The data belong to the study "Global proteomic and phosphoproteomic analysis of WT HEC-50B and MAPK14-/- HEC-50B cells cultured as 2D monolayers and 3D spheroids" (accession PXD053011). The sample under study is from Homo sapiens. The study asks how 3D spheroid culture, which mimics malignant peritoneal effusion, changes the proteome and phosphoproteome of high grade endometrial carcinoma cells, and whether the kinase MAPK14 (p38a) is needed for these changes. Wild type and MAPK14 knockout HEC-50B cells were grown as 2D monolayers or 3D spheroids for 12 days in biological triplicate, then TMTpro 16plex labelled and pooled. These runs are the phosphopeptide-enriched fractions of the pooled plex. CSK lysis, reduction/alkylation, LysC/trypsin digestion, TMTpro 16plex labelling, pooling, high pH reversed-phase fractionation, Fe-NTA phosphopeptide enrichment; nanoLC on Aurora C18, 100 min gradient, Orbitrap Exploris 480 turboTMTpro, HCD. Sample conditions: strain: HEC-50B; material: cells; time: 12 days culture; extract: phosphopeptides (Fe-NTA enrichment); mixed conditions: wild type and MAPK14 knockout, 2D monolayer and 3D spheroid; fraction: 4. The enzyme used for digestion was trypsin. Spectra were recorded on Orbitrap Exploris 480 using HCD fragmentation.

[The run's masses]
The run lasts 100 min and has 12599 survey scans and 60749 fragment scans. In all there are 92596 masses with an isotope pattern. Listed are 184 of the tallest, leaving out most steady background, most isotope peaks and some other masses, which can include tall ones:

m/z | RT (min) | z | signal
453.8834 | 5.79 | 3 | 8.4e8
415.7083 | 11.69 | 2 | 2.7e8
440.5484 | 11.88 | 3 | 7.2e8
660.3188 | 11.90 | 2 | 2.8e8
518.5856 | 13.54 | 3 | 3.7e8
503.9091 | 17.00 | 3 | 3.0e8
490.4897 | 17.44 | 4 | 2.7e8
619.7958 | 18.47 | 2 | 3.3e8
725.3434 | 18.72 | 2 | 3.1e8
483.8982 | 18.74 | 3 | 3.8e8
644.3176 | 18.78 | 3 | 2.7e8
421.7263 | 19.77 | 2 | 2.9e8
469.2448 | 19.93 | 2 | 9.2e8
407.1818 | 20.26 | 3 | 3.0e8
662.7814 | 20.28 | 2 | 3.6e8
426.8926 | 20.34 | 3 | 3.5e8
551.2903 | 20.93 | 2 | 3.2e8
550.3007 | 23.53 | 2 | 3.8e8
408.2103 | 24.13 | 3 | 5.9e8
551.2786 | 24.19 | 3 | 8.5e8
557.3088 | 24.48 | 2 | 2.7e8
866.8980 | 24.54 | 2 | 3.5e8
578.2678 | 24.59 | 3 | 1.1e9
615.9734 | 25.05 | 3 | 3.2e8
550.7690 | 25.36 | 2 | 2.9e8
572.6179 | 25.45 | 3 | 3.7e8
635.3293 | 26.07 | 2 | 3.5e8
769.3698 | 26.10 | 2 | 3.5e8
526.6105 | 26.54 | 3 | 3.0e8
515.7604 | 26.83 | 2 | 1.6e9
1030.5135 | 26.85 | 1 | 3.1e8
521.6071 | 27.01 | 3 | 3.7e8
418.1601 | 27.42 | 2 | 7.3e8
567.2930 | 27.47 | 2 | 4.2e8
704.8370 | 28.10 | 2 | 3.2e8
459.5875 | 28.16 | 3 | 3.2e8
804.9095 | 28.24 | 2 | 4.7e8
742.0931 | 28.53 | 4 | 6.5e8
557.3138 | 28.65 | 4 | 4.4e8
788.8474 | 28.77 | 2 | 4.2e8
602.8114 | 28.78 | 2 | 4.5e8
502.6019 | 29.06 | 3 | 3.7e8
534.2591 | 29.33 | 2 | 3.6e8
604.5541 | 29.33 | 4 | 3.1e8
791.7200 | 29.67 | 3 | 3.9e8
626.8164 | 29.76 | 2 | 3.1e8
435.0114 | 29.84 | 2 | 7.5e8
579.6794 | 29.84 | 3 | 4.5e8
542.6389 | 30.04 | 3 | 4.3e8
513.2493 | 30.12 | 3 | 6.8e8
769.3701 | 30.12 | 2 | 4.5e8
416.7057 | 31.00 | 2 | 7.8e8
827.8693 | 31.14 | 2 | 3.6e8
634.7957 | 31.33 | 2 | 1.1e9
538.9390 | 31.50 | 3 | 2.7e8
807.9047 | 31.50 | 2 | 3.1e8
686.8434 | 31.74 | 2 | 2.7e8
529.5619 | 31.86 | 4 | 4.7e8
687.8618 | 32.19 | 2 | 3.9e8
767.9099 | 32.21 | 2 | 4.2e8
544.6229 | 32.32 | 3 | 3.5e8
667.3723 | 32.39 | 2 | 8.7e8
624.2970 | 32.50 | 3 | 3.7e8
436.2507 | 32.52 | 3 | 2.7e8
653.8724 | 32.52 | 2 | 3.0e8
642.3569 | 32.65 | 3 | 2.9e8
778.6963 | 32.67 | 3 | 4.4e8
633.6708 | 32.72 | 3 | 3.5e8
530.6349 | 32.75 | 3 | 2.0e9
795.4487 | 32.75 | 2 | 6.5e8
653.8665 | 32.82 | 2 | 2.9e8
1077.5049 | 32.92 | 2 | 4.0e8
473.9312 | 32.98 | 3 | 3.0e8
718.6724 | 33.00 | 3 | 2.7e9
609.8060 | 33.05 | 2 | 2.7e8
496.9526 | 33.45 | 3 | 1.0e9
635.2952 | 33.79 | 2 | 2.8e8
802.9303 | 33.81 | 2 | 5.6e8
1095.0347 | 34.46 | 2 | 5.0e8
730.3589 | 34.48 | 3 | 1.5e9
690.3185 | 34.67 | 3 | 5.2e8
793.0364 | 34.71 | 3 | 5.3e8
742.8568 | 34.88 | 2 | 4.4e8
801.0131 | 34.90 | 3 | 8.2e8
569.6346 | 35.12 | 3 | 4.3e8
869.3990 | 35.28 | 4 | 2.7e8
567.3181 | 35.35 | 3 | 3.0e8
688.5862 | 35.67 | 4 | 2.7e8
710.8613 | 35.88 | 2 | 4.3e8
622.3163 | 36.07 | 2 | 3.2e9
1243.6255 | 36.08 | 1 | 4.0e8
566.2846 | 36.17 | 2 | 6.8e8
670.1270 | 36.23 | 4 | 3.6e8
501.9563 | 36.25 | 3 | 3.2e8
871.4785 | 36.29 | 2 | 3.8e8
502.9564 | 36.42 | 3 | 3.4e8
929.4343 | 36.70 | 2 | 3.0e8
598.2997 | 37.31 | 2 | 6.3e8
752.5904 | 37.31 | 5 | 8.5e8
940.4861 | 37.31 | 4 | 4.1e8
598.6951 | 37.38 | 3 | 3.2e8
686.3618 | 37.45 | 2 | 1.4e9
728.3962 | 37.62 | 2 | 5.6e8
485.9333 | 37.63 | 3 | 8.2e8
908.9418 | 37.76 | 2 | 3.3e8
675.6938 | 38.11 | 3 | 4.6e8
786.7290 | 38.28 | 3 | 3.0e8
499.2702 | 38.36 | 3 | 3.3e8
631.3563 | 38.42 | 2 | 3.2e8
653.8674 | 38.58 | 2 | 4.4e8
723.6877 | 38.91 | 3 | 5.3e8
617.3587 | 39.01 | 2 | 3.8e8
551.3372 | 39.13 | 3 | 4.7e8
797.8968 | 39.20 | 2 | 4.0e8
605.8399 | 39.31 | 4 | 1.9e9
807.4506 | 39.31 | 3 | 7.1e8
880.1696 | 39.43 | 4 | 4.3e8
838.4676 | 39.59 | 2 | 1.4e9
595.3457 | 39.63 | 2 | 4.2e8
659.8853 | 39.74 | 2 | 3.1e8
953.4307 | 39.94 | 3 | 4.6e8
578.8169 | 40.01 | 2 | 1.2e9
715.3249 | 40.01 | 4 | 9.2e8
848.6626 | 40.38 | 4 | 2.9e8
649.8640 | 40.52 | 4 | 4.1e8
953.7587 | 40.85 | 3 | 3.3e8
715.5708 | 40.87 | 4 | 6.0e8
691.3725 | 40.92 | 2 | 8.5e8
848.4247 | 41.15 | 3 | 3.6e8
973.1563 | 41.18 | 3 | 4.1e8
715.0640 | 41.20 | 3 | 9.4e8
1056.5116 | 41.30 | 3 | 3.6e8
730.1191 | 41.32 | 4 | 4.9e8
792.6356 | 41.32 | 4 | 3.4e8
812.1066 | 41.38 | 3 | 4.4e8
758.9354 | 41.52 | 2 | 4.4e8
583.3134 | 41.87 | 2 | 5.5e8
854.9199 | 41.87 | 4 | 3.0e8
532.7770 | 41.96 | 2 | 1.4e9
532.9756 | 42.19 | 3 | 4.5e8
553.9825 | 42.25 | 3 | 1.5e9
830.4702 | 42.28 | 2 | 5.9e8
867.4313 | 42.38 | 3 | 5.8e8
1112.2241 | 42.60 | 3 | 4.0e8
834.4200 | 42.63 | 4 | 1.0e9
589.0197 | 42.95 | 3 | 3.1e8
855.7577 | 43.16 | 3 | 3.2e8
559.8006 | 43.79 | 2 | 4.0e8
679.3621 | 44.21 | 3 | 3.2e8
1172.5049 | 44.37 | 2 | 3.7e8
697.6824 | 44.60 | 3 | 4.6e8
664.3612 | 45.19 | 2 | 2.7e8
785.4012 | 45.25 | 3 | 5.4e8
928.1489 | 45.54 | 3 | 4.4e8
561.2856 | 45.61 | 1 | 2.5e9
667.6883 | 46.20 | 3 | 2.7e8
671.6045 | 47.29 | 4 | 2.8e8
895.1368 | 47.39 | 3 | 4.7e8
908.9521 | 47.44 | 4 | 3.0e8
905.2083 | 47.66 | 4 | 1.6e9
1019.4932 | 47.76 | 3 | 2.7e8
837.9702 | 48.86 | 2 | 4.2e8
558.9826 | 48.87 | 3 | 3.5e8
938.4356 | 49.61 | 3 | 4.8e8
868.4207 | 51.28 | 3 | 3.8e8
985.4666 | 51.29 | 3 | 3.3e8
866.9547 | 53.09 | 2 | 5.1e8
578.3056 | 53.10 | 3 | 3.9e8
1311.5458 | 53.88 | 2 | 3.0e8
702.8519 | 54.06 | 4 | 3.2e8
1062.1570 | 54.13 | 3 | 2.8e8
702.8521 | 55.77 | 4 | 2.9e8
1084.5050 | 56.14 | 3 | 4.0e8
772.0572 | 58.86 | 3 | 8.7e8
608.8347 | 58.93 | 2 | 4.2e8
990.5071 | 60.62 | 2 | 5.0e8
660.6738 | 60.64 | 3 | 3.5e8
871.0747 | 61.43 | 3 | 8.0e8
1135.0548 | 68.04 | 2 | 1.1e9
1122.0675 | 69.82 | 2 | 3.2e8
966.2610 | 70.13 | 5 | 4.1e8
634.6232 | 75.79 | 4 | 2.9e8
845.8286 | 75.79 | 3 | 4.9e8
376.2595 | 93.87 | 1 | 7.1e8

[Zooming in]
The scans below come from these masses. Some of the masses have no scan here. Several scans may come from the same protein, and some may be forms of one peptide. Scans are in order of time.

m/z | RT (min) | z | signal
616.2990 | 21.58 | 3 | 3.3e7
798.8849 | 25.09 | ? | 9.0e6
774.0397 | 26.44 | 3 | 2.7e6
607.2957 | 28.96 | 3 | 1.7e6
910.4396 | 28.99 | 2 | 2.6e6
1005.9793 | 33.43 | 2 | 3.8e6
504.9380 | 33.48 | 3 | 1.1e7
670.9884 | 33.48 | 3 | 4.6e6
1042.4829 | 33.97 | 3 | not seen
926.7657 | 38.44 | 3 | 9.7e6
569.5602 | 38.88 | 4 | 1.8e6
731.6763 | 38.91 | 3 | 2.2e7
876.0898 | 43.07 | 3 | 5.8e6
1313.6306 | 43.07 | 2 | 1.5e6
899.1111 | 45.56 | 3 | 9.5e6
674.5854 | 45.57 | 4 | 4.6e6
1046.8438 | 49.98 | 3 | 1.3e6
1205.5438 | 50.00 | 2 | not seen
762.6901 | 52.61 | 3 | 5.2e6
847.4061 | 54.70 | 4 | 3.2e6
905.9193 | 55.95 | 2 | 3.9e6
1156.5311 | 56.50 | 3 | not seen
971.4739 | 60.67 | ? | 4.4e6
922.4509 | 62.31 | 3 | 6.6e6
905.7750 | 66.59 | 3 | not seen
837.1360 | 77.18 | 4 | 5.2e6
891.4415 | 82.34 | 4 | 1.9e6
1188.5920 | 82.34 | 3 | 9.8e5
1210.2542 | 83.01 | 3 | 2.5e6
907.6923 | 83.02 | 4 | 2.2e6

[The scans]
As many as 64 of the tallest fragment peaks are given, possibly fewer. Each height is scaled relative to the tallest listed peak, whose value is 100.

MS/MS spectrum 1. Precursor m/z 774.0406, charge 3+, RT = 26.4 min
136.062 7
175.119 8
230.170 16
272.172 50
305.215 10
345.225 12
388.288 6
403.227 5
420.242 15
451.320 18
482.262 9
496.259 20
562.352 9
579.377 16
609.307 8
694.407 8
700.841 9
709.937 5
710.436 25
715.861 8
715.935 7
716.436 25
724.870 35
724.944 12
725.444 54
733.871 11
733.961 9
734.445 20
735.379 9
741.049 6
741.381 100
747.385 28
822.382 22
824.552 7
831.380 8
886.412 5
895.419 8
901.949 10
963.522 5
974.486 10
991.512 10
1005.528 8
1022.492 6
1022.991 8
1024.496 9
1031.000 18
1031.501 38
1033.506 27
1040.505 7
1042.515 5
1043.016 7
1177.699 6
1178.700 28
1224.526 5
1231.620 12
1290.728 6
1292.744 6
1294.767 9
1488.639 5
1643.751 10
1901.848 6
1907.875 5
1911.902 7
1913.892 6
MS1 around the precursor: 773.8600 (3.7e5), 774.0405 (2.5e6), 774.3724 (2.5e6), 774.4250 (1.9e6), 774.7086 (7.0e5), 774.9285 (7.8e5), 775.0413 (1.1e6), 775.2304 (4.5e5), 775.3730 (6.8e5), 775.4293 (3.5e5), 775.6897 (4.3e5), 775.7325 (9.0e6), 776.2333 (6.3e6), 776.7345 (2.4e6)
Suggested sequence: (+304.21)-DTQRGEPEGGS(+79.97)QDQK(+304.21)
P(correct): 99%
Protein: Mediator of DNA damage checkpoint protein 1 (MDC1, Q14676)
Fragment matches:
intact tag: 305.22
b4++: 403.23
b1: 420.24
y1: 451.32
b6++: 496.26
y2-NH3: 562.35
y2: 579.38
b8++: 609.31
y3: 694.41
b11-H3PO4++: 700.84
precursor-H3PO4+++: 741.38
b13-H3PO4++: 822.38
b14-H3PO4++: 886.41
y14-H3PO4++: 901.95
a6: 963.52
b6-NH3: 974.49
b6: 991.51
y7-H3PO4: 1005.53
y9-H3PO4: 1231.62
b13-H3PO4: 1643.75

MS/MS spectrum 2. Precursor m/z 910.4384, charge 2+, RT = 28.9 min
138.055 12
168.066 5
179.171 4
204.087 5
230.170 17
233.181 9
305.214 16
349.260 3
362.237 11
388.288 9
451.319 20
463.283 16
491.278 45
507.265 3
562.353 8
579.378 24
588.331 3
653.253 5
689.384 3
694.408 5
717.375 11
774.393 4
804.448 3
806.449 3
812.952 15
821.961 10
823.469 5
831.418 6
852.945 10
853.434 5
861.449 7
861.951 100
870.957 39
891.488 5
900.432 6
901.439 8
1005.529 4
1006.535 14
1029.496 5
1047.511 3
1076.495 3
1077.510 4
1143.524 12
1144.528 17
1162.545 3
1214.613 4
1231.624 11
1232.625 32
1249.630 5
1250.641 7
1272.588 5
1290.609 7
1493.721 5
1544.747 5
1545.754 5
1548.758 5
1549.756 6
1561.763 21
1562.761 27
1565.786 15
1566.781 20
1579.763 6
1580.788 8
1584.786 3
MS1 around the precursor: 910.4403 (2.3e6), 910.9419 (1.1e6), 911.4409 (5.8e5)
Compared with scan 1, the neutral mass is about 500.24 Da lighter. The peaks in common include scan 1's y1, y2 and y3. Shifted by that mass: that scan's b6 to 491.28 (b2 here).
Suggested sequence: (+304.21)-GEPEGGS(+79.97)QDQK(+304.21)
P(correct): 99%
Protein: Mediator of DNA damage checkpoint protein 1 (MDC1, Q14676)
Fragment matches:
intact tag: 305.21
b1: 362.24
y1: 451.32
a2: 463.28
b2: 491.28
y2-NH3: 562.35
y2: 579.38
b3: 588.33
y3: 694.41
b4: 717.38
b5: 774.39
y4-H2O: 804.45
b6: 831.42
precursor-H3PO4++: 861.45
y5-H3PO4: 891.49
b7-H3PO4: 900.43
precursor-H2O++: 901.44
y7-H3PO4: 1005.53
b9-H3PO4: 1143.52
y9-H3PO4: 1231.62

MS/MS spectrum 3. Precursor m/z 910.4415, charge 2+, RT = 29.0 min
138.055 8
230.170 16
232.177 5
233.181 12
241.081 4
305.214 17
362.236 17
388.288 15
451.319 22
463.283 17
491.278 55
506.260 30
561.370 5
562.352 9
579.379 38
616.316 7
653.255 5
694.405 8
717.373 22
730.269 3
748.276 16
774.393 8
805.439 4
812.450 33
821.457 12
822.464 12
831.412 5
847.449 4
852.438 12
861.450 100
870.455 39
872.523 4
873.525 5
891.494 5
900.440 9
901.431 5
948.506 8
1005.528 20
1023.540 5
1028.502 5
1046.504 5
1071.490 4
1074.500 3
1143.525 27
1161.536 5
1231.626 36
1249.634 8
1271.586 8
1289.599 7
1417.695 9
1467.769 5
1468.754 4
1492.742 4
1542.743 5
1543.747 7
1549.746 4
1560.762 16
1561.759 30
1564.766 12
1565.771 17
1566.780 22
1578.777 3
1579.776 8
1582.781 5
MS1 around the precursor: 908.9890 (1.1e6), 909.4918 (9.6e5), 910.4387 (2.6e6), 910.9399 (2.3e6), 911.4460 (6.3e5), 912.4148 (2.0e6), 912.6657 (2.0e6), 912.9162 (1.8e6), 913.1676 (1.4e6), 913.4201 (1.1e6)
Same precursor as scan 2 and at about the same time. Recurring here: scan 2's b1, b2, b4, b5, b6, y1, y2 and y3.
Suggested sequence: (+304.21)-GEPEGGS(+79.97)QDQK(+304.21)
P(correct): 99%
Protein: Mediator of DNA damage checkpoint protein 1 (MDC1, Q14676)
Fragment matches:
intact tag: 305.21
b1: 362.24
y1: 451.32
a2: 463.28
b2: 491.28
y2-H2O: 561.37
y2-NH3: 562.35
y2: 579.38
y9-H3PO4++: 616.32
y3: 694.41
b4: 717.37
b5: 774.39
y4-NH3: 805.44
y4: 822.46
b6: 831.41
precursor-H3PO4++: 861.45
b7-H3PO4: 900.44
precursor-H2O++: 901.43
y6-H3PO4: 948.51
y7-H3PO4: 1005.53
b8-H3PO4: 1028.50
b9-H3PO4: 1143.53
y9-H3PO4: 1231.63
b10-H3PO4: 1271.59

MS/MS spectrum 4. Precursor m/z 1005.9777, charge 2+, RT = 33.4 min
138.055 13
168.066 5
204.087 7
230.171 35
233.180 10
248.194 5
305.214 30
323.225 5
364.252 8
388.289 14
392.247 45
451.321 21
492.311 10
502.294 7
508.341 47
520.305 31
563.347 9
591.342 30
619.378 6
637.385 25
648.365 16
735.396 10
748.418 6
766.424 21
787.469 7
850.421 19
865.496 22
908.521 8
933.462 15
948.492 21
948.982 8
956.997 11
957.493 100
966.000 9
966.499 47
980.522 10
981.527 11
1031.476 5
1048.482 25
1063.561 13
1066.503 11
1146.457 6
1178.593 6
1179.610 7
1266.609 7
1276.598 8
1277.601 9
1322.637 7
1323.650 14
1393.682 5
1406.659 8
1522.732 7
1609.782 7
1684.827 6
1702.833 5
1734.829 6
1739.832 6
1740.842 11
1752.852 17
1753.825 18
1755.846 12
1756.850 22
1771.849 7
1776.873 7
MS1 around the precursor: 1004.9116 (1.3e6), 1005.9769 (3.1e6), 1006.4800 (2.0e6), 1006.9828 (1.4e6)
Suggested sequence: (+304.21)-SQAGSDT(+79.97)DVEEGK(+304.21)
P(correct): 99%
Protein: Mediator of DNA damage checkpoint protein 1 (MDC1, Q14676)
Fragment matches:
intact tag: 305.21
a1: 364.25
b1: 392.25
y1: 451.32
a2: 492.31
b2-H2O: 502.29
y2: 508.34
b2: 520.31
a3: 563.35
b3: 591.34
y3-H2O: 619.38
y3: 637.39
b4: 648.37
b5: 735.40
y4-H2O: 748.42
y4: 766.42
b6: 850.42
y5: 865.50
b7-H3PO4: 933.46
precursor-H3PO4++: 957.00
y6: 980.52
y6 isotope: 981.53
b8-H3PO4: 1048.48
y7-H3PO4: 1063.56
b8: 1146.46
y8-H3PO4: 1178.59
b10-H3PO4: 1276.60
b10-H3PO4 isotope: 1277.60
y10-H3PO4: 1322.64
y11-H3PO4: 1393.68

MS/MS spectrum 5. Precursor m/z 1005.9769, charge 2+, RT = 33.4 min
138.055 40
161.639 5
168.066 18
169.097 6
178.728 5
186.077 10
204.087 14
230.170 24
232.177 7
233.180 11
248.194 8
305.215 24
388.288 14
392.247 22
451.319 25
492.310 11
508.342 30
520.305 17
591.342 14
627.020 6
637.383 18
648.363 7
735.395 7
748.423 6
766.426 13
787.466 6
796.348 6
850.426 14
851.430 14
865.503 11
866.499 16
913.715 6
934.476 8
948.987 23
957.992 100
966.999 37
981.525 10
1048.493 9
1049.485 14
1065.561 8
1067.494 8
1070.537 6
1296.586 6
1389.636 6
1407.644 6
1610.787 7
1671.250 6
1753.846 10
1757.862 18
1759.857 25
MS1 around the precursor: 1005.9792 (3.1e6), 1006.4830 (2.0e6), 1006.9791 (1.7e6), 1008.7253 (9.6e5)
Same precursor as scan 4 and at about the same time. The peaks in common include that scan's b4, b5, b6, y1, y2, y3, y4 and y5.
Suggested sequence: (+304.21)-SQAGSDT(+79.97)DVEEGK(+304.21)
P(correct): 99%
Protein: Mediator of DNA damage checkpoint protein 1 (MDC1, Q14676)
Fragment matches:
intact tag: 305.22
b1: 392.25
y1: 451.32
a2: 492.31
y2: 508.34
b2: 520.31
b3: 591.34
y3: 637.38
b4: 648.36
b5: 735.40
y4-H2O: 748.42
y4: 766.43
b6: 850.43
b6 isotope: 851.43
y5: 865.50
b8-H3PO4: 1048.49

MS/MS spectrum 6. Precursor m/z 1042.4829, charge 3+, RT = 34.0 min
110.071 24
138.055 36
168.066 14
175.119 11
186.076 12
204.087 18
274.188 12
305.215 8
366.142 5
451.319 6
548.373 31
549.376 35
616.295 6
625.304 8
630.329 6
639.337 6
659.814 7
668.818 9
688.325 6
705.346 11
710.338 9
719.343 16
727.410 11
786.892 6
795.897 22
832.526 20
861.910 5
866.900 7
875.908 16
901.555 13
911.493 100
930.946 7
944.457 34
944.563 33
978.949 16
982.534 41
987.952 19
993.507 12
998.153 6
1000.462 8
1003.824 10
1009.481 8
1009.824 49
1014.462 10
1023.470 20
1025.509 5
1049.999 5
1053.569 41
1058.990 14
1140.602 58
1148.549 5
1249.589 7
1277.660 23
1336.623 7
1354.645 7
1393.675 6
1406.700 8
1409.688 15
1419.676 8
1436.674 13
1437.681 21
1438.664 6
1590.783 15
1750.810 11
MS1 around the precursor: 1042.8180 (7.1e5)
Suggested sequence: (+304.21)-SRDES(+79.97)ASETSTPSEHSAAPSPQVEVR
P(correct): 45%
Not ruled out: (+304.21)-S(+79.97)RDESASETSTPSEHSAAPSPQVEVR 35%; (+304.21)-SRDESAS(+79.97)ETSTPSEHSAAPSPQVEVR 15%
Protein: Unconventional myosin-XVIIIa (MYO18A, Q92614)
Fragment matches (top candidate):
imm(H): 110.07
y1: 175.12
y2: 274.19
intact tag: 305.22
b9-H3PO4++: 625.30
y12-H2O++: 630.33
y12++: 639.34
b10-H3PO4++: 668.82
b11-H3PO4++: 719.34
y6: 727.41
y15-H2O++: 786.89
y15++: 795.90
b14-H3PO4++: 875.91
y8: 911.49
y9: 982.53
b16-H3PO4++: 987.95
precursor-H3PO4+++: 1009.82
b17-H3PO4++: 1023.47
y10: 1053.57
b18-H3PO4++: 1058.99
y11: 1140.60
b8-H3PO4: 1148.55
b9-H3PO4: 1249.59
y12: 1277.66
b10-H3PO4: 1336.62
y13: 1406.70
b11-H3PO4: 1437.68
y15: 1590.78
b14-H3PO4: 1750.81

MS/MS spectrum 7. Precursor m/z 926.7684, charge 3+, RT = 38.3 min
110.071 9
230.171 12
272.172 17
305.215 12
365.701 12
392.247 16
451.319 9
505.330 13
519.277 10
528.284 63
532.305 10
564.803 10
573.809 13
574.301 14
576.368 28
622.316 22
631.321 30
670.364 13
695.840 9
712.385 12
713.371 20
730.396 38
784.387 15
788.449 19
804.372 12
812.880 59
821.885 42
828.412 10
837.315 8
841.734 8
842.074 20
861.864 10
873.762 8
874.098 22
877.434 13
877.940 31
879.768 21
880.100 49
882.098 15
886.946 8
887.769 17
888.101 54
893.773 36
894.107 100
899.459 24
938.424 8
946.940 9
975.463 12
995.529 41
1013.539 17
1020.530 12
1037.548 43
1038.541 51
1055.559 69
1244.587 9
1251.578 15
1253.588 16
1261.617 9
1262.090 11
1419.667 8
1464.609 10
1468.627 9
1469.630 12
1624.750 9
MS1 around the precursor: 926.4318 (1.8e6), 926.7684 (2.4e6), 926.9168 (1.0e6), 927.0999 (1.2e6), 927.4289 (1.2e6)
Suggested sequence: (+304.21)-SLAPDRS(+79.97)DDEHDPLDNTSRPR with an M+1 precursor
P(correct): 90%
Protein: Unconventional myosin-XVIIIa (MYO18A, Q92614)
Fragment matches:
imm(H): 110.07
y2: 272.17
intact tag: 305.22
y6++: 365.70
b1: 392.25
b2: 505.33
y9-H2O++: 519.28
y9++: 528.28
b8-H3PO4++: 564.80
b3: 576.37
b9-H3PO4++: 622.32
y6-H2O: 712.39
y6-NH3: 713.37
y6: 730.40
b5: 788.45
b12-H3PO4++: 812.88
b12++: 861.86
precursor-H3PO4+++: 893.77
precursor-H3PO4+++ isotope: 894.11
b15-H3PO4++: 975.46
y9-H2O: 1037.55
y9-NH3: 1038.54
y9: 1055.56
y12-NH3: 1419.67
b12-H3PO4: 1624.75

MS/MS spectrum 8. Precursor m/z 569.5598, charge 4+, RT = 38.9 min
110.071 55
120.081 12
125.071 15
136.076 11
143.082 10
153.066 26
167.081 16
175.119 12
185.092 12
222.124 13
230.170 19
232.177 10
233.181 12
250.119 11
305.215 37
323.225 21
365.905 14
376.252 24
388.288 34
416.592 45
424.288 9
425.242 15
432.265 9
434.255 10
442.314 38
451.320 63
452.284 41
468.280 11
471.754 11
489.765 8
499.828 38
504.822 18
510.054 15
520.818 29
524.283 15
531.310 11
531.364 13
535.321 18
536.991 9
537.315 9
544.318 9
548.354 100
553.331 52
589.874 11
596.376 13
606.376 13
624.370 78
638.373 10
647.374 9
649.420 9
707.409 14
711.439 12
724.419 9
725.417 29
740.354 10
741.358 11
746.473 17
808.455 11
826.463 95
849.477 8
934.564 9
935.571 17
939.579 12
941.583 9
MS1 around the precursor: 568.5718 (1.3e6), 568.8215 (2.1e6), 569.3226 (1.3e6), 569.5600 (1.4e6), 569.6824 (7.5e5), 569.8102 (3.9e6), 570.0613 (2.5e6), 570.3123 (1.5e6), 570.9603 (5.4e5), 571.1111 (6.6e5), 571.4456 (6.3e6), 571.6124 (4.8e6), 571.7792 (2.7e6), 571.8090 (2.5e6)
Suggested sequence: unidentified

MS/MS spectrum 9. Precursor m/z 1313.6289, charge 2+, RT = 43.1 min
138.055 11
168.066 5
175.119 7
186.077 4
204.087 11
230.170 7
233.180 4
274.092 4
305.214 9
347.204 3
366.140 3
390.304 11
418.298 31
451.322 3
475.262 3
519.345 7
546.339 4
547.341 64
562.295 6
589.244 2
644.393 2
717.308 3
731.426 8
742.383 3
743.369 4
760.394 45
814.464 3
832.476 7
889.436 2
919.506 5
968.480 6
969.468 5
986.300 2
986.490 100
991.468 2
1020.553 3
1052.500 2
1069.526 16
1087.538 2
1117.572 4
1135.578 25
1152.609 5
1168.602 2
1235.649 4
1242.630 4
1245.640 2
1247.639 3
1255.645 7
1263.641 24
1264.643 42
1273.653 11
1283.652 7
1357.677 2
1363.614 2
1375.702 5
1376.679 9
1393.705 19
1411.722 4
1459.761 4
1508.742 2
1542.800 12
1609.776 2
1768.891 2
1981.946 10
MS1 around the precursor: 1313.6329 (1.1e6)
Suggested sequence: (+304.21)-LEPSTSTDQPVT(+79.97)PEPTSQATR
P(correct): 99%
Protein: Mediator of DNA damage checkpoint protein 1 (MDC1, Q14676)
Fragment matches:
y1: 175.12
intact tag: 305.21
y3: 347.20
a1: 390.30
b1: 418.30
y4: 475.26
a2: 519.35
b2: 547.34
y5: 562.30
internal-PSTSTD: 589.24
b3: 644.39
b4: 731.43
y7-H2O: 742.38
y7-NH3: 743.37
y7: 760.39
b5-H2O: 814.46
b5: 832.48
y8: 889.44
b6: 919.51
y9-H2O: 968.48
y9-NH3: 969.47
y9: 986.49
y19-H3PO4++: 991.47
b7: 1020.55
y10-H3PO4: 1069.53
b8-H2O: 1117.57
b8: 1135.58
y11-H3PO4: 1168.60
a9: 1235.65
b9: 1263.64
precursor-H3PO4++: 1264.64
y12: 1363.61
y13-H3PO4: 1393.71
b11: 1459.76
y14-H3PO4: 1508.74
b12-H3PO4: 1542.80
y15-H3PO4: 1609.78
b14-H3PO4: 1768.89
y19-H3PO4: 1981.95

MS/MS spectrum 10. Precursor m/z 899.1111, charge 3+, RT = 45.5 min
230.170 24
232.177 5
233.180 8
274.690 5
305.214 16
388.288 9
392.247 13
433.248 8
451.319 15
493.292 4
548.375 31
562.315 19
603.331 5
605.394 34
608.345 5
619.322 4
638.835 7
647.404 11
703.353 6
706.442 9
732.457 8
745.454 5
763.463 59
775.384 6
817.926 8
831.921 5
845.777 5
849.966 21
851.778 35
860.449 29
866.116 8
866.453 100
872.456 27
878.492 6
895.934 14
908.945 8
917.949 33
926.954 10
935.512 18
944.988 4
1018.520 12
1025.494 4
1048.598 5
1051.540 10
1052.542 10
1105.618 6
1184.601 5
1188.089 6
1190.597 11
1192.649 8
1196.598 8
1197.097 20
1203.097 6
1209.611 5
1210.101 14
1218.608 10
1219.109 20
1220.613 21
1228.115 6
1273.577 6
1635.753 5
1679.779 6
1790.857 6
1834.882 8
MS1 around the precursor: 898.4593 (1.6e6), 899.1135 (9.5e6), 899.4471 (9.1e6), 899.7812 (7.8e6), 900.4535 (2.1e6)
Suggested sequence: (+304.21)-STS(+79.97)FRQGPEESGLGDGTGPK(+304.21)
P(correct): 98%
Protein: Unconventional myosin-XVIIIa (MYO18A, Q92614)
Fragment matches:
y2++: 274.69
intact tag: 305.21
b1: 392.25
b5-H3PO4++: 433.25
y1: 451.32
b2: 493.29
y2: 548.38
b3-H3PO4: 562.32
y3: 605.39
b9-H3PO4++: 638.84
b10-H3PO4++: 703.35
y4: 706.44
y5-H2O: 745.45
y5: 763.46
b12-H3PO4++: 775.38
b13-H3PO4++: 831.92
precursor-H3PO4+++: 866.45
y6: 878.49
b15-H3PO4++: 917.95
y7: 935.51
y16++: 944.99
y17++: 1018.52
b18-H3PO4++: 1025.49
y8: 1048.60
y9: 1105.62
y10: 1192.65
b15-H3PO4: 1834.88

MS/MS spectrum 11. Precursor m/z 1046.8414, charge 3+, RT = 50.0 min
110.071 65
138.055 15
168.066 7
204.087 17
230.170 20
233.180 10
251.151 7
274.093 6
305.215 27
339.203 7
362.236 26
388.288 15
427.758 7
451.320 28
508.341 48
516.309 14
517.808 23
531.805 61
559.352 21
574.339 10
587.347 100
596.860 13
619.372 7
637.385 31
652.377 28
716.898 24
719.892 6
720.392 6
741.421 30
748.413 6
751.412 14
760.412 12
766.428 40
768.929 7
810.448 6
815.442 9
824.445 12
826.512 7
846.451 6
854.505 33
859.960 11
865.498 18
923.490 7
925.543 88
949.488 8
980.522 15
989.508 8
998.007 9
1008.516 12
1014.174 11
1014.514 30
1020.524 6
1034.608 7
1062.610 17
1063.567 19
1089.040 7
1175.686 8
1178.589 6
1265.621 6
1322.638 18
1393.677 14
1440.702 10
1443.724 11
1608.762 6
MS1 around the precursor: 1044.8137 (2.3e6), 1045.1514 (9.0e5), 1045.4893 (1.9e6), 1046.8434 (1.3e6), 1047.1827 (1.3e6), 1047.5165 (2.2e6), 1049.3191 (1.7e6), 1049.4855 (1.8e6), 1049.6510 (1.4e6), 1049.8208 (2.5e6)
Compared with scan 4, the neutral mass is about 1127.56 Da heavier. Recurring here: scan 4's y1, y2, y3, y4, y5 and y6.
Suggested sequence: (+304.21)-GPGAPGLAHLQESQAGSDT(+79.97)DVEEGK(+304.21)
P(correct): 98%
Protein: Mediator of DNA damage checkpoint protein 1 (MDC1, Q14676)
Fragment matches:
imm(H): 110.07
internal-HL: 251.15
intact tag: 305.22
internal-APGL: 339.20
b1: 362.24
y1: 451.32
y2: 508.34
b3: 516.31
b9++: 531.81
a4: 559.35
b4: 587.35
y3-H2O: 619.37
y3: 637.39
b11++: 652.38
b12++: 716.90
b6: 741.42
y4-H2O: 748.41
b13-H2O++: 751.41
b13++: 760.41
y4: 766.43
b14-H2O++: 815.44
b14++: 824.45
a7: 826.51
b7: 854.51
b15++: 859.96
y5: 865.50
b8: 925.54
y6: 980.52
b18++: 989.51
a9: 1034.61
b9: 1062.61
y7-H3PO4: 1063.57
b10: 1175.69
y8-H3PO4: 1178.59
y9-H3PO4: 1265.62
y10-H3PO4: 1322.64
y11-H3PO4: 1393.68
y13-H3PO4: 1608.76

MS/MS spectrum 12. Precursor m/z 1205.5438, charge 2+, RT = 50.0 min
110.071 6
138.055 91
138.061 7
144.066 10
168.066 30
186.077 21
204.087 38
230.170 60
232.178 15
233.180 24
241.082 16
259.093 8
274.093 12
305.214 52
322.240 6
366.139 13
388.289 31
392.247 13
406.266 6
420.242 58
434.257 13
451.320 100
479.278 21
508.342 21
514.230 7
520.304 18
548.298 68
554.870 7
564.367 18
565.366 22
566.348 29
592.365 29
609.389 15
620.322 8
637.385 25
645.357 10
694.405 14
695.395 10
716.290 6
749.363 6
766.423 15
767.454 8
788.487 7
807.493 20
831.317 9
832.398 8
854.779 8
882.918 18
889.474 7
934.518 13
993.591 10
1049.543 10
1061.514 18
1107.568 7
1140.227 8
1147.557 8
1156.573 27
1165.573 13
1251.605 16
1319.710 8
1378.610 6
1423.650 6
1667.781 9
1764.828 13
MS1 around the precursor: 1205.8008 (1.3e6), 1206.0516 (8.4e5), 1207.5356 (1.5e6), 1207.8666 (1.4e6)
Suggested sequence: (+304.21)-DQPPFGDSDDS(+79.97)VEADK(+304.21)
P(correct): 90%
Protein: Mediator of DNA damage checkpoint protein 1 (MDC1, Q14676)
Fragment matches:
intact tag: 305.21
a1: 392.25
b1: 420.24
y1: 451.32
internal-PPFGD: 514.23
a2: 520.30
b2: 548.30
y2: 566.35
y3: 637.39
b3: 645.36
y4: 766.42
y14-H3PO4++: 882.92
b5: 889.47
y6-H3PO4: 934.52
y7-H3PO4: 1049.54
b7: 1061.51
precursor-H3PO4++: 1156.57
y9-H3PO4: 1251.61
b10: 1378.61
y11-H3PO4: 1423.65
y13-H3PO4: 1667.78
y14-H3PO4: 1764.83

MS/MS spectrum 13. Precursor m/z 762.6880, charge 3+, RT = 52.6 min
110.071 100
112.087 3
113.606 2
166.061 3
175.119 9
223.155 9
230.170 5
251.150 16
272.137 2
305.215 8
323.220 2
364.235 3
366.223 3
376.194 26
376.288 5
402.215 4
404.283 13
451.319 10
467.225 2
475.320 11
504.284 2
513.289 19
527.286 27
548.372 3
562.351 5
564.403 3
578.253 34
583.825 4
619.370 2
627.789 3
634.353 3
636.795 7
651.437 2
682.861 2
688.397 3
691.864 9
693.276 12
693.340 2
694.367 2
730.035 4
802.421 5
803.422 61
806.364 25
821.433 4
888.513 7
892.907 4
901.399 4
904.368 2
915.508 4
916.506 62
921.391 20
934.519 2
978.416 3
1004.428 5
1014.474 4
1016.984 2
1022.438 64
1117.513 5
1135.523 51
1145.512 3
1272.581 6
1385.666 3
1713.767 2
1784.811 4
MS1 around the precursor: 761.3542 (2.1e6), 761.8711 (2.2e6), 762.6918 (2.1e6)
Suggested sequence: (+304.21)-VASGS(+79.97)DLHLTDIDSDSNR
P(correct): 99%
Protein: Unconventional myosin-XVIIIa (MYO18A, Q92614)
Fragment matches:
imm(H): 110.07
imm(R-NH3): 112.09
y1: 175.12
internal-LH-CO: 223.16
internal-LH: 251.15
y2-NH3: 272.14
intact tag: 305.22
internal-LHL: 364.24
y3: 376.19
a1: 376.29
b1: 404.28
internal-HLTD: 467.23
b2: 475.32
b8-H3PO4++: 527.29
b3: 562.35
y5: 578.25
b9-H3PO4++: 583.83
b4: 619.37
y11-H2O++: 627.79
b10-H3PO4++: 634.35
y11++: 636.80
b5-H3PO4: 688.40
b11-H3PO4++: 691.86
y6: 693.28
y12++: 693.34
precursor-H3PO4+++: 730.04
b6-H3PO4: 803.42
y7: 806.36
y17-H3PO4++: 892.91
b6: 901.40
y8-NH3: 904.37
b7-H3PO4: 916.51
y8: 921.39
y9-H2O: 1004.43
b7: 1014.47
y9: 1022.44
y10-H2O: 1117.51
y10: 1135.52
y11: 1272.58
y12: 1385.67
y16-H3PO4: 1713.77
y17-H3PO4: 1784.81

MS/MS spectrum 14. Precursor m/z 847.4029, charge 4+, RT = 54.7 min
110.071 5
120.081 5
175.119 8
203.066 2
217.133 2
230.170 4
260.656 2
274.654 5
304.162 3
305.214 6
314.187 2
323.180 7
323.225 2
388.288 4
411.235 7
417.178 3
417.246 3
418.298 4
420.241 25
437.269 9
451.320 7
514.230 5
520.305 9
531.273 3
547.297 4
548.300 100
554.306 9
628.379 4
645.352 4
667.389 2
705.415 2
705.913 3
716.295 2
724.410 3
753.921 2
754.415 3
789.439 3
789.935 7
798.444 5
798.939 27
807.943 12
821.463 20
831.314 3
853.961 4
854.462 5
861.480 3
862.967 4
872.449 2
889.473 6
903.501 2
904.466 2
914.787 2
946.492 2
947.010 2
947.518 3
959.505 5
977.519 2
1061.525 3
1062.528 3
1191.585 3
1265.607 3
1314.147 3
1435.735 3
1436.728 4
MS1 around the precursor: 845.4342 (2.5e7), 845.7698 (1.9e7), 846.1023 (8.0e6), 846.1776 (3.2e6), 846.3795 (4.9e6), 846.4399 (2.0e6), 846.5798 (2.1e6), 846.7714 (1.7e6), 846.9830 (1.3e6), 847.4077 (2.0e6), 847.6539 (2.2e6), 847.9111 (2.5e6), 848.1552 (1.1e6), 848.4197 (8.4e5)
Relative to scan 12, the neutral mass is about 976.51 Da heavier. The peaks in common include scan 12's b1, b2, b3, b5 and b7.
Suggested sequence: (+304.21)-DQPPFGDSDDSVEADK(+304.21)SS(+79.97)PGIHLER
P(correct): 85%
Not ruled out: (+304.21)-DQPPFGDSDDSVEADK(+304.21)S(+79.97)SPGIHLER 10%
Protein: Mediator of DNA damage checkpoint protein 1 (MDC1, Q14676)
Fragment matches (top candidate):
imm(H): 110.07
imm(F): 120.08
y1: 175.12
internal-DS: 203.07
y2: 304.16
intact tag: 305.21
y7++: 411.24
internal-PFGD: 417.18
y3: 417.25
b1: 420.24
internal-PPFGD: 514.23
a2: 520.31
b2-NH3: 531.27
b2: 548.30
y4: 554.31
b3: 645.35
y5: 667.39
y10-H3PO4++: 705.42
y10-H3PO4++ isotope: 705.91
y6: 724.41
y12-H3PO4++: 798.44
y7: 821.46
a5: 861.48
y13-H3PO4++: 862.97
b5-NH3: 872.45
b5: 889.47
b6: 946.49
y9-H3PO4: 977.52
b7: 1061.53
y16++: 1062.53

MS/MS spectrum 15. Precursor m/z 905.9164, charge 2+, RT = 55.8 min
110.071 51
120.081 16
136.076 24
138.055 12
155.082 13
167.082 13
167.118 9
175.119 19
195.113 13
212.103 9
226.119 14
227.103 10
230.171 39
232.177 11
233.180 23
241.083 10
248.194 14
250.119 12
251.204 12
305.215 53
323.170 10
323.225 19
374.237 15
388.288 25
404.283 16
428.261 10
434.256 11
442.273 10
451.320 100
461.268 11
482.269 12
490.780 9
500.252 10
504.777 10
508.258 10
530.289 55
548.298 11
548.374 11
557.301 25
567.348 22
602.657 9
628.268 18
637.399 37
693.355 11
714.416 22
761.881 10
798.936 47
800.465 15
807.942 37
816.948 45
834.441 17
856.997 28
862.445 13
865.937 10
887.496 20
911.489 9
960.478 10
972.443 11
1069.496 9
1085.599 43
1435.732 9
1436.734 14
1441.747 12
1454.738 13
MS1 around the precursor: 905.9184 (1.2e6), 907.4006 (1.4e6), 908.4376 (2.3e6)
Suggested sequence: (+304.21)-S(+79.97)SS(+79.97)PTSYWK(+304.21)
P(correct): 85%
Not ruled out: (+304.21)-SS(+79.97)S(+79.97)PTSYWK(+304.21) 15%
Protein: Unconventional myosin-XVIIIa (MYO18A, Q92614)
Fragment matches (top candidate):
imm(Y): 136.08
intact tag: 305.22
y1: 451.32
b2-H3PO4: 461.27
b3-H3PO4: 628.27
y2: 637.40
y3: 800.47
y4: 887.50
y6: 1085.60

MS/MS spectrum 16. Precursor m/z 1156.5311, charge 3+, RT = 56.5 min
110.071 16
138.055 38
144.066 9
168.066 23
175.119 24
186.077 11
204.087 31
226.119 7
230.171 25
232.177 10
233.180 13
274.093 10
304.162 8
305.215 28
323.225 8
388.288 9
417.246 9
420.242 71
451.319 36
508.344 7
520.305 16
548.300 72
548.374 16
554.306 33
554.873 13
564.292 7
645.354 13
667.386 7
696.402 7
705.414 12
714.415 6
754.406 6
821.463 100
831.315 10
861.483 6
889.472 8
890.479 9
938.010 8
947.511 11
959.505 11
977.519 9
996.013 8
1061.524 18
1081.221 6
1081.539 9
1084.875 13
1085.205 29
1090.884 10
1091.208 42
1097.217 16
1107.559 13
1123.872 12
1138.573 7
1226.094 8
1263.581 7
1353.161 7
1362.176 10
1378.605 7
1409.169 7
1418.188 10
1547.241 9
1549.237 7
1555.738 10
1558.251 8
Suggested sequence: (+304.21)-DQPPFGDSDDS(+79.97)VEADK(+304.21)SS(+79.97)PGIHLER with an M+1 precursor
P(correct): 95%
Protein: Mediator of DNA damage checkpoint protein 1 (MDC1, Q14676)
Fragment matches:
imm(H): 110.07
y1: 175.12
internal-QP: 226.12
y2: 304.16
intact tag: 305.22
y3: 417.25
b1: 420.24
a2: 520.31
b2: 548.30
y4: 554.31
b3: 645.35
y5: 667.39
y10-H3PO4++: 705.41
y10++: 754.41
y7: 821.46
a5: 861.48
b5: 889.47
y8-H3PO4: 890.48
y9-H3PO4: 977.52
b7: 1061.52
b9: 1263.58
b10: 1378.61

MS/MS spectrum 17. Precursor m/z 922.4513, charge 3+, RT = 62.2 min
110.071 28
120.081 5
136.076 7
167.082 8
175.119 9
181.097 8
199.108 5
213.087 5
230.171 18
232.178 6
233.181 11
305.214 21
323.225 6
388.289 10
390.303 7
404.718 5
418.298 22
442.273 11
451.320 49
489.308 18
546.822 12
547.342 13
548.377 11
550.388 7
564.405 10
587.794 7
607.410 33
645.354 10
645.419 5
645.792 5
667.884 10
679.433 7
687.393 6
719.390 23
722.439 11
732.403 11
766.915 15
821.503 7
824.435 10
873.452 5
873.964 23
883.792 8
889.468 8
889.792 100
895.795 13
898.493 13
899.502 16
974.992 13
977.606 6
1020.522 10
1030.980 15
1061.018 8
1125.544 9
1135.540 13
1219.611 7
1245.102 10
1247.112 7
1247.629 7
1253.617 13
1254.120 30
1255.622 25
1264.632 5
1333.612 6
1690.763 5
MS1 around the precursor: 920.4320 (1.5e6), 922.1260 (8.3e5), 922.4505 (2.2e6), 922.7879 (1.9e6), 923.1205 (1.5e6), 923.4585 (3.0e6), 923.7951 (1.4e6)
Suggested sequence: (+304.21)-LEGDSDVDS(+79.97)ELEDRVDGVK(+304.21)
P(correct): 99%
Protein: Unconventional myosin-XVIIIa (MYO18A, Q92614)
Fragment matches:
intact tag: 305.21
a1: 390.30
b1: 418.30
y1: 451.32
y6++: 489.31
y7++: 546.82
b2: 547.34
y2: 550.39
y3: 607.41
y9++: 667.88
b4: 719.39
y4: 722.44
y10++: 732.40
y11-H3PO4++: 766.92
y5: 821.50
y12-H3PO4++: 824.44
y13-H3PO4++: 873.96
precursor-H3PO4+++: 889.79
y15-H3PO4++: 974.99
y6: 977.61
b7: 1020.52
b16-H3PO4++: 1030.98
y17-H3PO4++: 1061.02
y18-H3PO4++: 1125.54
b8: 1135.54
b10-H3PO4: 1333.61
b13-H3PO4: 1690.76

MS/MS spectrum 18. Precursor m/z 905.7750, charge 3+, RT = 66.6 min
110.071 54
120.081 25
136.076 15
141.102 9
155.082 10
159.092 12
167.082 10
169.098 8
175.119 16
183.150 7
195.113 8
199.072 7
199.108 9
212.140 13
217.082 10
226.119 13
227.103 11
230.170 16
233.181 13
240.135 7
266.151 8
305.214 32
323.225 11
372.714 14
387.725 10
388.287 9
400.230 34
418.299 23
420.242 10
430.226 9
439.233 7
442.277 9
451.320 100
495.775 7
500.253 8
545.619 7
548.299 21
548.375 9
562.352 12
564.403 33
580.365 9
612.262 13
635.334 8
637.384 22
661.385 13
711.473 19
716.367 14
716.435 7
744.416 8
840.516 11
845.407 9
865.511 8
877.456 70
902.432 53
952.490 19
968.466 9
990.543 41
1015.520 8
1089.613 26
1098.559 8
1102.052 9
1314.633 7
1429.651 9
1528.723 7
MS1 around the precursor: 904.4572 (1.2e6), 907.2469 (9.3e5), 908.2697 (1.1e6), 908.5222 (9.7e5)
Suggested sequence: (+304.21)-ENLTDLVVDTDT(+79.97)LGESTQPQR
P(correct): 80%
Not ruled out: (+304.21)-ENLTDLVVDT(+79.97)DTLGESTQPQR 15%
Protein: Mediator of DNA damage checkpoint protein 1 (MDC1, Q14676)
Fragment matches (top candidate):
y1: 175.12
intact tag: 305.21
y3: 400.23
b2: 548.30
b3: 661.39
y6: 716.37
b4-H2O: 744.42
y7: 845.41
b5: 877.46
y8: 902.43
b6: 990.54
y9: 1015.52
b7: 1089.61
y10-H3PO4: 1098.56
y12-H3PO4: 1314.63
y13-H3PO4: 1429.65
y14-H3PO4: 1528.72

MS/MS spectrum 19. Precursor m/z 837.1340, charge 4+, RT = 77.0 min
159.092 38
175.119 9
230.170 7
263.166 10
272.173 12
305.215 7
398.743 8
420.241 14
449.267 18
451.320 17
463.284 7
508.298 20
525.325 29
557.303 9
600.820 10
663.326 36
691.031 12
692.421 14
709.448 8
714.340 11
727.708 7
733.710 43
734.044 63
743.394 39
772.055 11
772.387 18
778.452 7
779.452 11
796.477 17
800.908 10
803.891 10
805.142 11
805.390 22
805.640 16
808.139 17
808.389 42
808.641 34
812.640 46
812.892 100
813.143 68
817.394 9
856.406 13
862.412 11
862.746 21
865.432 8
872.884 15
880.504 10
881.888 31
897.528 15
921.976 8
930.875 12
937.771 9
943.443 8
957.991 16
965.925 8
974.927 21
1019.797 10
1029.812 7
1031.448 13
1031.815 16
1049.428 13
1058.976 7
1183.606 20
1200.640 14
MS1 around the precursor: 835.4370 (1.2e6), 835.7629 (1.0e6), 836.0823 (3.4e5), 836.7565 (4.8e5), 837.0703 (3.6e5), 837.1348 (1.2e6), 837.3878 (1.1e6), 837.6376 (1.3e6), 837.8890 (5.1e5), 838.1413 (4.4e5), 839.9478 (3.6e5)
Suggested sequence: (+304.21)-DQDS(+79.97)SDDERALEDWVSSETSALPRPR
P(correct): 65%
Not ruled out: (+304.21)-DQDSS(+79.97)DDERALEDWVSSETSALPRPR 35%
Protein: DDB1- and CUL4-associated factor 8 (DCAF8, Q5TAQ9)
Fragment matches (top candidate):
imm(W): 159.09
y1: 175.12
y4++: 263.17
y2: 272.17
intact tag: 305.22
y7++: 398.74
b1: 420.24
y8++: 449.27
y4-NH3: 508.30
y4: 525.33
y10++: 557.30
y11++: 600.82
b3: 663.33
y6-NH3: 692.42
y6: 709.45
y19+++: 733.71
y19+++ isotope: 734.04
y13++: 743.39
y20+++: 772.06
y20+++ isotope: 772.39
y7-NH3: 779.45
y7: 796.48
y14++: 800.91
precursor-H3PO4++++: 812.64
precursor-H3PO4++++ isotope: 812.89
precursor-H3PO4++++ 2nd isotope: 813.14
y15++: 865.43
y8-NH3: 880.50
b13-H3PO4++: 881.89
y8: 897.53
y16++: 921.98
b13++: 930.88
b14-H3PO4++: 974.93
b7-H3PO4: 1049.43
y11-NH3: 1183.61
y11: 1200.64

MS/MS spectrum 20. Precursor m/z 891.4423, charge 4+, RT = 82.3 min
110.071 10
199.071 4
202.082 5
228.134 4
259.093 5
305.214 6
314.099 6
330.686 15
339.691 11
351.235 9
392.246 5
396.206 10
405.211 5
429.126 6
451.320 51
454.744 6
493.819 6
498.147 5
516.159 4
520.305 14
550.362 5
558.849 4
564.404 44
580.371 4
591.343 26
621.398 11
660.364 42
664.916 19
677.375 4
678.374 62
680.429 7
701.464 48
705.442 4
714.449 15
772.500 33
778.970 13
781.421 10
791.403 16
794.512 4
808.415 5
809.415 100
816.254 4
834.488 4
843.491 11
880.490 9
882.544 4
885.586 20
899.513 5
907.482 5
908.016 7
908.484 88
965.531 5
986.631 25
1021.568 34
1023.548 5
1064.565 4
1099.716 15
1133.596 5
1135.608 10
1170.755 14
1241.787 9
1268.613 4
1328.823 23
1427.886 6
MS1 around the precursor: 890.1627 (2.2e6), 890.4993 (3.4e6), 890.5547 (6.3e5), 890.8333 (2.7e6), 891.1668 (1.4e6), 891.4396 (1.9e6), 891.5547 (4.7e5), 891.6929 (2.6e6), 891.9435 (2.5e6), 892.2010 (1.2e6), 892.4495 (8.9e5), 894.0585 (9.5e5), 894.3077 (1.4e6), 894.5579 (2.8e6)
Suggested sequence: (+304.21)-SQASMVINSDT(+79.97)DDEEEVSAALTLAHLK(+304.21)
P(correct): 50%
Not ruled out: (+304.21)-SQASMVINS(+79.97)DTDDEEEVSAALTLAHLK(+304.21) 45%
Protein: Mediator of DNA damage checkpoint protein 1 (MDC1, Q14676)
Fragment matches (top candidate):
imm(H): 110.07
internal-NS: 202.08
internal-IN: 228.13
internal-EE: 259.09
intact tag: 305.21
y3++: 351.24
b1: 392.25
y1: 451.32
y6++: 493.82
b2: 520.31
y7++: 550.36
y2: 564.40
b3: 591.34
y9++: 621.40
b4-H2O: 660.36
y10++: 664.92
b4: 678.37
y3: 701.46
y11-H2O++: 705.44
y11++: 714.45
y4: 772.50
y12++: 778.97
a5: 781.42
b5-H2O: 791.40
b5: 809.42
y13-H2O++: 834.49
y13++: 843.49
a6: 880.49
y5: 885.59
y14++: 908.02
b6: 908.48
y15++: 965.53
y6: 986.63
b7: 1021.57
y17-H3PO4++: 1064.57
y7: 1099.72
b8: 1135.61
y8: 1170.76
y9: 1241.79
y10: 1328.82
y11: 1427.89

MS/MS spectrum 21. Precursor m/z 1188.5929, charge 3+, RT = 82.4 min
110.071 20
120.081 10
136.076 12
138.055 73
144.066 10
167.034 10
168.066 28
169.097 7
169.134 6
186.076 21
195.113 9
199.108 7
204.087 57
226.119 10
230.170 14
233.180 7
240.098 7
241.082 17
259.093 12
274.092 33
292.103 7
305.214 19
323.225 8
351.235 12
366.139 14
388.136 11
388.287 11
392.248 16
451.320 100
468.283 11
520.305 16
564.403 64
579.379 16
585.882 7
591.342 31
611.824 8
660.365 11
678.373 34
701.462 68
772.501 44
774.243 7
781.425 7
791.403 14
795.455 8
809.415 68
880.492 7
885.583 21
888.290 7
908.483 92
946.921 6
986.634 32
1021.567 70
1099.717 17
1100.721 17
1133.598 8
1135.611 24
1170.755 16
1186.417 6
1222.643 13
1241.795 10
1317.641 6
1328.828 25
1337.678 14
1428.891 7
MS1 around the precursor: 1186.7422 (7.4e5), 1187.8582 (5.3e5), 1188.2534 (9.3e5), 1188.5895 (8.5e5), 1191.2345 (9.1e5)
Suggested sequence: (+304.21)-SQASMVINSDT(+79.97)DDEEEVSAALTLAHLK(+304.21) with an M+1 precursor
P(correct): 90%
Not ruled out: (+304.21)-SQASMVINSDTDDEEEVS(+79.97)AALTLAHLK(+304.21) with an M+1 precursor 5%
Protein: Mediator of DNA damage checkpoint protein 1 (MDC1, Q14676)
Fragment matches (top candidate):
imm(H): 110.07
internal-EE-H2O: 241.08
internal-EE: 259.09
intact tag: 305.21
y3++: 351.24
internal-EEE: 388.14
b1: 392.25
y1: 451.32
b2: 520.31
y2: 564.40
y8++: 585.88
b3: 591.34
b4-H2O: 660.37
b4: 678.37
y3: 701.46
y4: 772.50
a5: 781.43
b5-H2O: 791.40
b5: 809.42
a6: 880.49
y5: 885.58
b6: 908.48
y6: 986.63
b7: 1021.57
y7: 1099.72
y7 isotope: 1100.72
b8: 1135.61
y8: 1170.76
b9: 1222.64
y9: 1241.80
y10: 1328.83
b10: 1337.68

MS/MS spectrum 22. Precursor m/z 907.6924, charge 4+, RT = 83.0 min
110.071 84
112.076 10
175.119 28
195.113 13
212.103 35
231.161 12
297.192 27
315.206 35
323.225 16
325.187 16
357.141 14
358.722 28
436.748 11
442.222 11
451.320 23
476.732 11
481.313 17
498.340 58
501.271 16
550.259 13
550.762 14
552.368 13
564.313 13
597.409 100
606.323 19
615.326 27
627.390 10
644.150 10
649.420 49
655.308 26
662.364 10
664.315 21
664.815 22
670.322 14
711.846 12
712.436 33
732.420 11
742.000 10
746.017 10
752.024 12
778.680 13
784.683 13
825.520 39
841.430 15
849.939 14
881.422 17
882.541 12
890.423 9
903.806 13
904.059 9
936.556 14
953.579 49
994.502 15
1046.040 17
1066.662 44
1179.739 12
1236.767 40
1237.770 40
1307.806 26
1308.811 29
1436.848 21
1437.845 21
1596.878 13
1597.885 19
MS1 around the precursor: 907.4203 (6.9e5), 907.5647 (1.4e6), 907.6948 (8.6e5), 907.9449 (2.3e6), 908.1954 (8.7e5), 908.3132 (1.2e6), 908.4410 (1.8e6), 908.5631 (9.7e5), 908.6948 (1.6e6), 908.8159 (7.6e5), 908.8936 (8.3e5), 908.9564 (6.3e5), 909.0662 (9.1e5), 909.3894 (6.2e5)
Suggested sequence: (+304.21)-RVS(+79.97)SS(+79.97)SELDLPSGDHC(+57.02)EAGLLQLDVPLLR
P(correct): 65%
Not ruled out: (+304.21)-RVS(+79.97)S(+79.97)SSELDLPSGDHC(+57.02)EAGLLQLDVPLLR 10%; (+304.21)-RVSS(+79.97)S(+79.97)SELDLPSGDHC(+57.02)EAGLLQLDVPLLR 10%; (+304.21)-RVS(+79.97)SSS(+79.97)ELDLPSGDHC(+57.02)EAGLLQLDVPLLR 5%
Protein: Unconventional myosin-XVIIIa (MYO18A, Q92614)
Fragment matches (top candidate):
imm(H): 110.07
y1: 175.12
b1++: 231.16
b3-H3PO4++: 315.21
internal-PSGD: 357.14
b4-H3PO4++: 358.72
b5-H3PO4++: 442.22
y4-NH3: 481.31
y4: 498.34
b7-H3PO4++: 550.26
b7-H3PO4++ isotope: 550.76
y5: 597.41
b9-H3PO4++: 664.32
b9-H3PO4++ isotope: 664.82
y6: 712.44
y7: 825.52
y8-NH3: 936.56
y8: 953.58
y9: 1066.66
y10: 1179.74
y11: 1236.77
y11 isotope: 1237.77
y12: 1307.81
y12 isotope: 1308.81
y13: 1436.85
y13 isotope: 1437.85
y14: 1596.88
y14 isotope: 1597.89

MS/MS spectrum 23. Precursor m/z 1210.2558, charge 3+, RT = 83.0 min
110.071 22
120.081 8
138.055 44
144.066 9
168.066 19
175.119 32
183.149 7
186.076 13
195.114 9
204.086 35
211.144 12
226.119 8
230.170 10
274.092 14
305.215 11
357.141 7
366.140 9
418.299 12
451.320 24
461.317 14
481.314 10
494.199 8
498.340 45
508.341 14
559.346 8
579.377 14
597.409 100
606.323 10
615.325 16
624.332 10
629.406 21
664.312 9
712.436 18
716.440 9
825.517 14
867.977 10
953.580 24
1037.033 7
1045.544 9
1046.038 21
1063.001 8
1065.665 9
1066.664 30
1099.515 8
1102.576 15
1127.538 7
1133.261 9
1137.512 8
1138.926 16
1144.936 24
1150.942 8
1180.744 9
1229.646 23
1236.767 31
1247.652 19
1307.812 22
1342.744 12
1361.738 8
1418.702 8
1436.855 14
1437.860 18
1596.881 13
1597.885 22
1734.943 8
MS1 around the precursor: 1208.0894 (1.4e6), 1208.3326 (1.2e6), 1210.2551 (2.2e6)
Suggested sequence: (+304.21)-RVS(+79.97)SSSELDLPS(+79.97)GDHC(+57.02)EAGLLQLDVPLLR with an M+1 precursor
P(correct): 15%
Not ruled out: (+304.21)-RVS(+79.97)SS(+79.97)SELDLPSGDHC(+57.02)EAGLLQLDVPLLR with an M+1 precursor 15%; (+304.21)-RVS(+79.97)SSS(+79.97)ELDLPSGDHC(+57.02)EAGLLQLDVPLLR with an M+1 precursor 15%; (+304.21)-RVSS(+79.97)SSELDLPS(+79.97)GDHC(+57.02)EAGLLQLDVPLLR with an M+1 precursor 10%; another sequence or form 45%
Protein: Unconventional myosin-XVIIIa (MYO18A, Q92614), if the peptide is right
Fragment matches (top candidate):
imm(H): 110.07
y1: 175.12
internal-LP-CO: 183.15
internal-LP: 211.14
intact tag: 305.22
b1: 461.32
y4-NH3: 481.31
y4: 498.34
y5: 597.41
b9-H3PO4++: 624.33
b3-H3PO4: 629.41
b9-H2O++: 664.31
y6: 712.44
b4-H3PO4: 716.44
y7: 825.52
y8: 953.58
y9: 1066.66
b7-H2O: 1099.52
y11: 1236.77
b9-H3PO4: 1247.65
y12: 1307.81
y13: 1436.86
y13 isotope: 1437.86
y14: 1596.88
y14 isotope: 1597.89

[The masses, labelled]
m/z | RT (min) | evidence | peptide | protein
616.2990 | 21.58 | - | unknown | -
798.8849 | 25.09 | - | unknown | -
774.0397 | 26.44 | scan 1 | (+304.21)-DTQRGEPEGGS(+79.97)QDQK(+304.21) | MDC1
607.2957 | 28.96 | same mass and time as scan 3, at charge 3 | (+304.21)-GEPEGGS(+79.97)QDQK(+304.21) | MDC1
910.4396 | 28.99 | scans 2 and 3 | (+304.21)-GEPEGGS(+79.97)QDQK(+304.21) | MDC1
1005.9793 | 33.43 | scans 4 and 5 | (+304.21)-SQAGSDT(+79.97)DVEEGK(+304.21) | MDC1
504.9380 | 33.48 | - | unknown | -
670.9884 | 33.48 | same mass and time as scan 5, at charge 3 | (+304.21)-SQAGSDT(+79.97)DVEEGK(+304.21) | MDC1
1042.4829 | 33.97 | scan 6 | (+304.21)-SRDES(+79.97)ASETSTPSEHSAAPSPQVEVR (site uncertain) | MYO18A
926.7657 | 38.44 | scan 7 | (+304.21)-SLAPDRS(+79.97)DDEHDPLDNTSRPR with an M+1 precursor | MYO18A
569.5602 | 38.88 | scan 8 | unknown | -
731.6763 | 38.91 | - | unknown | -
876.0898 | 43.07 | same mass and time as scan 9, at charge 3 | (+304.21)-LEPSTSTDQPVT(+79.97)PEPTSQATR | MDC1
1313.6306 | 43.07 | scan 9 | (+304.21)-LEPSTSTDQPVT(+79.97)PEPTSQATR | MDC1
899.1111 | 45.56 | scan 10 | (+304.21)-STS(+79.97)FRQGPEESGLGDGTGPK(+304.21) | MYO18A
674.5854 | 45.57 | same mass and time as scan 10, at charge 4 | (+304.21)-STS(+79.97)FRQGPEESGLGDGTGPK(+304.21) | MYO18A
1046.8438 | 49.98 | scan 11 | (+304.21)-GPGAPGLAHLQESQAGSDT(+79.97)DVEEGK(+304.21) | MDC1
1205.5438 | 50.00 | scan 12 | (+304.21)-DQPPFGDSDDS(+79.97)VEADK(+304.21) | MDC1
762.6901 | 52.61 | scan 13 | (+304.21)-VASGS(+79.97)DLHLTDIDSDSNR | MYO18A
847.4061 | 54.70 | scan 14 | (+304.21)-DQPPFGDSDDSVEADK(+304.21)SS(+79.97)PGIHLER (site uncertain) | MDC1
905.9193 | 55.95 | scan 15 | (+304.21)-S(+79.97)SS(+79.97)PTSYWK(+304.21) (site uncertain) | MYO18A
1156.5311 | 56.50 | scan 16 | (+304.21)-DQPPFGDSDDS(+79.97)VEADK(+304.21)SS(+79.97)PGIHLER with an M+1 precursor | MDC1
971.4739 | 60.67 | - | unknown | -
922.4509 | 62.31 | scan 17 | (+304.21)-LEGDSDVDS(+79.97)ELEDRVDGVK(+304.21) | MYO18A
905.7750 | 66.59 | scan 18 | (+304.21)-ENLTDLVVDTDT(+79.97)LGESTQPQR (site uncertain) | MDC1
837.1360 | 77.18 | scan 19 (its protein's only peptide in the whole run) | (+304.21)-DQDS(+79.97)SDDERALEDWVSSETSALPRPR (site uncertain) | DCAF8 (rests on one peptide)
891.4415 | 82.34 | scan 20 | (+304.21)-SQASMVINSDT(+79.97)DDEEEVSAALTLAHLK(+304.21) (site uncertain) | MDC1
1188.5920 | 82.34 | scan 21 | (+304.21)-SQASMVINSDT(+79.97)DDEEEVSAALTLAHLK(+304.21) with an M+1 precursor (site uncertain) | MDC1
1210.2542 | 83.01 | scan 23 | (+304.21)-RVS(+79.97)SSSELDLPS(+79.97)GDHC(+57.02)EAGLLQLDVPLLR with an M+1 precursor (only a guess) | MYO18A, if the peptide is right
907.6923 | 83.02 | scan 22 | (+304.21)-RVS(+79.97)SS(+79.97)SELDLPSGDHC(+57.02)EAGLLQLDVPLLR (site uncertain) | MYO18A

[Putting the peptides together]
- Scans 1, 2, 3, 4, 5, 9, 11, 12, 14, 16, 18, 20 and 21: 9 peptides of Mediator of DNA damage checkpoint protein 1 (MDC1, Q14676). These scans cover residues 360-384, 394-420, 488-512, 643-663, 945-959 and 1414-1434 of its 2089 residues.
- Scans 6, 7, 10, 13, 15, 17 and 22: 7 peptides of Unconventional myosin-XVIIIa (MYO18A, Q92614). These scans cover residues 70-87, 145-170, 726-745, 1065-1093, 1966-1984 and 2005-2034 of its 2054 residues. Scan 23 may belong here too.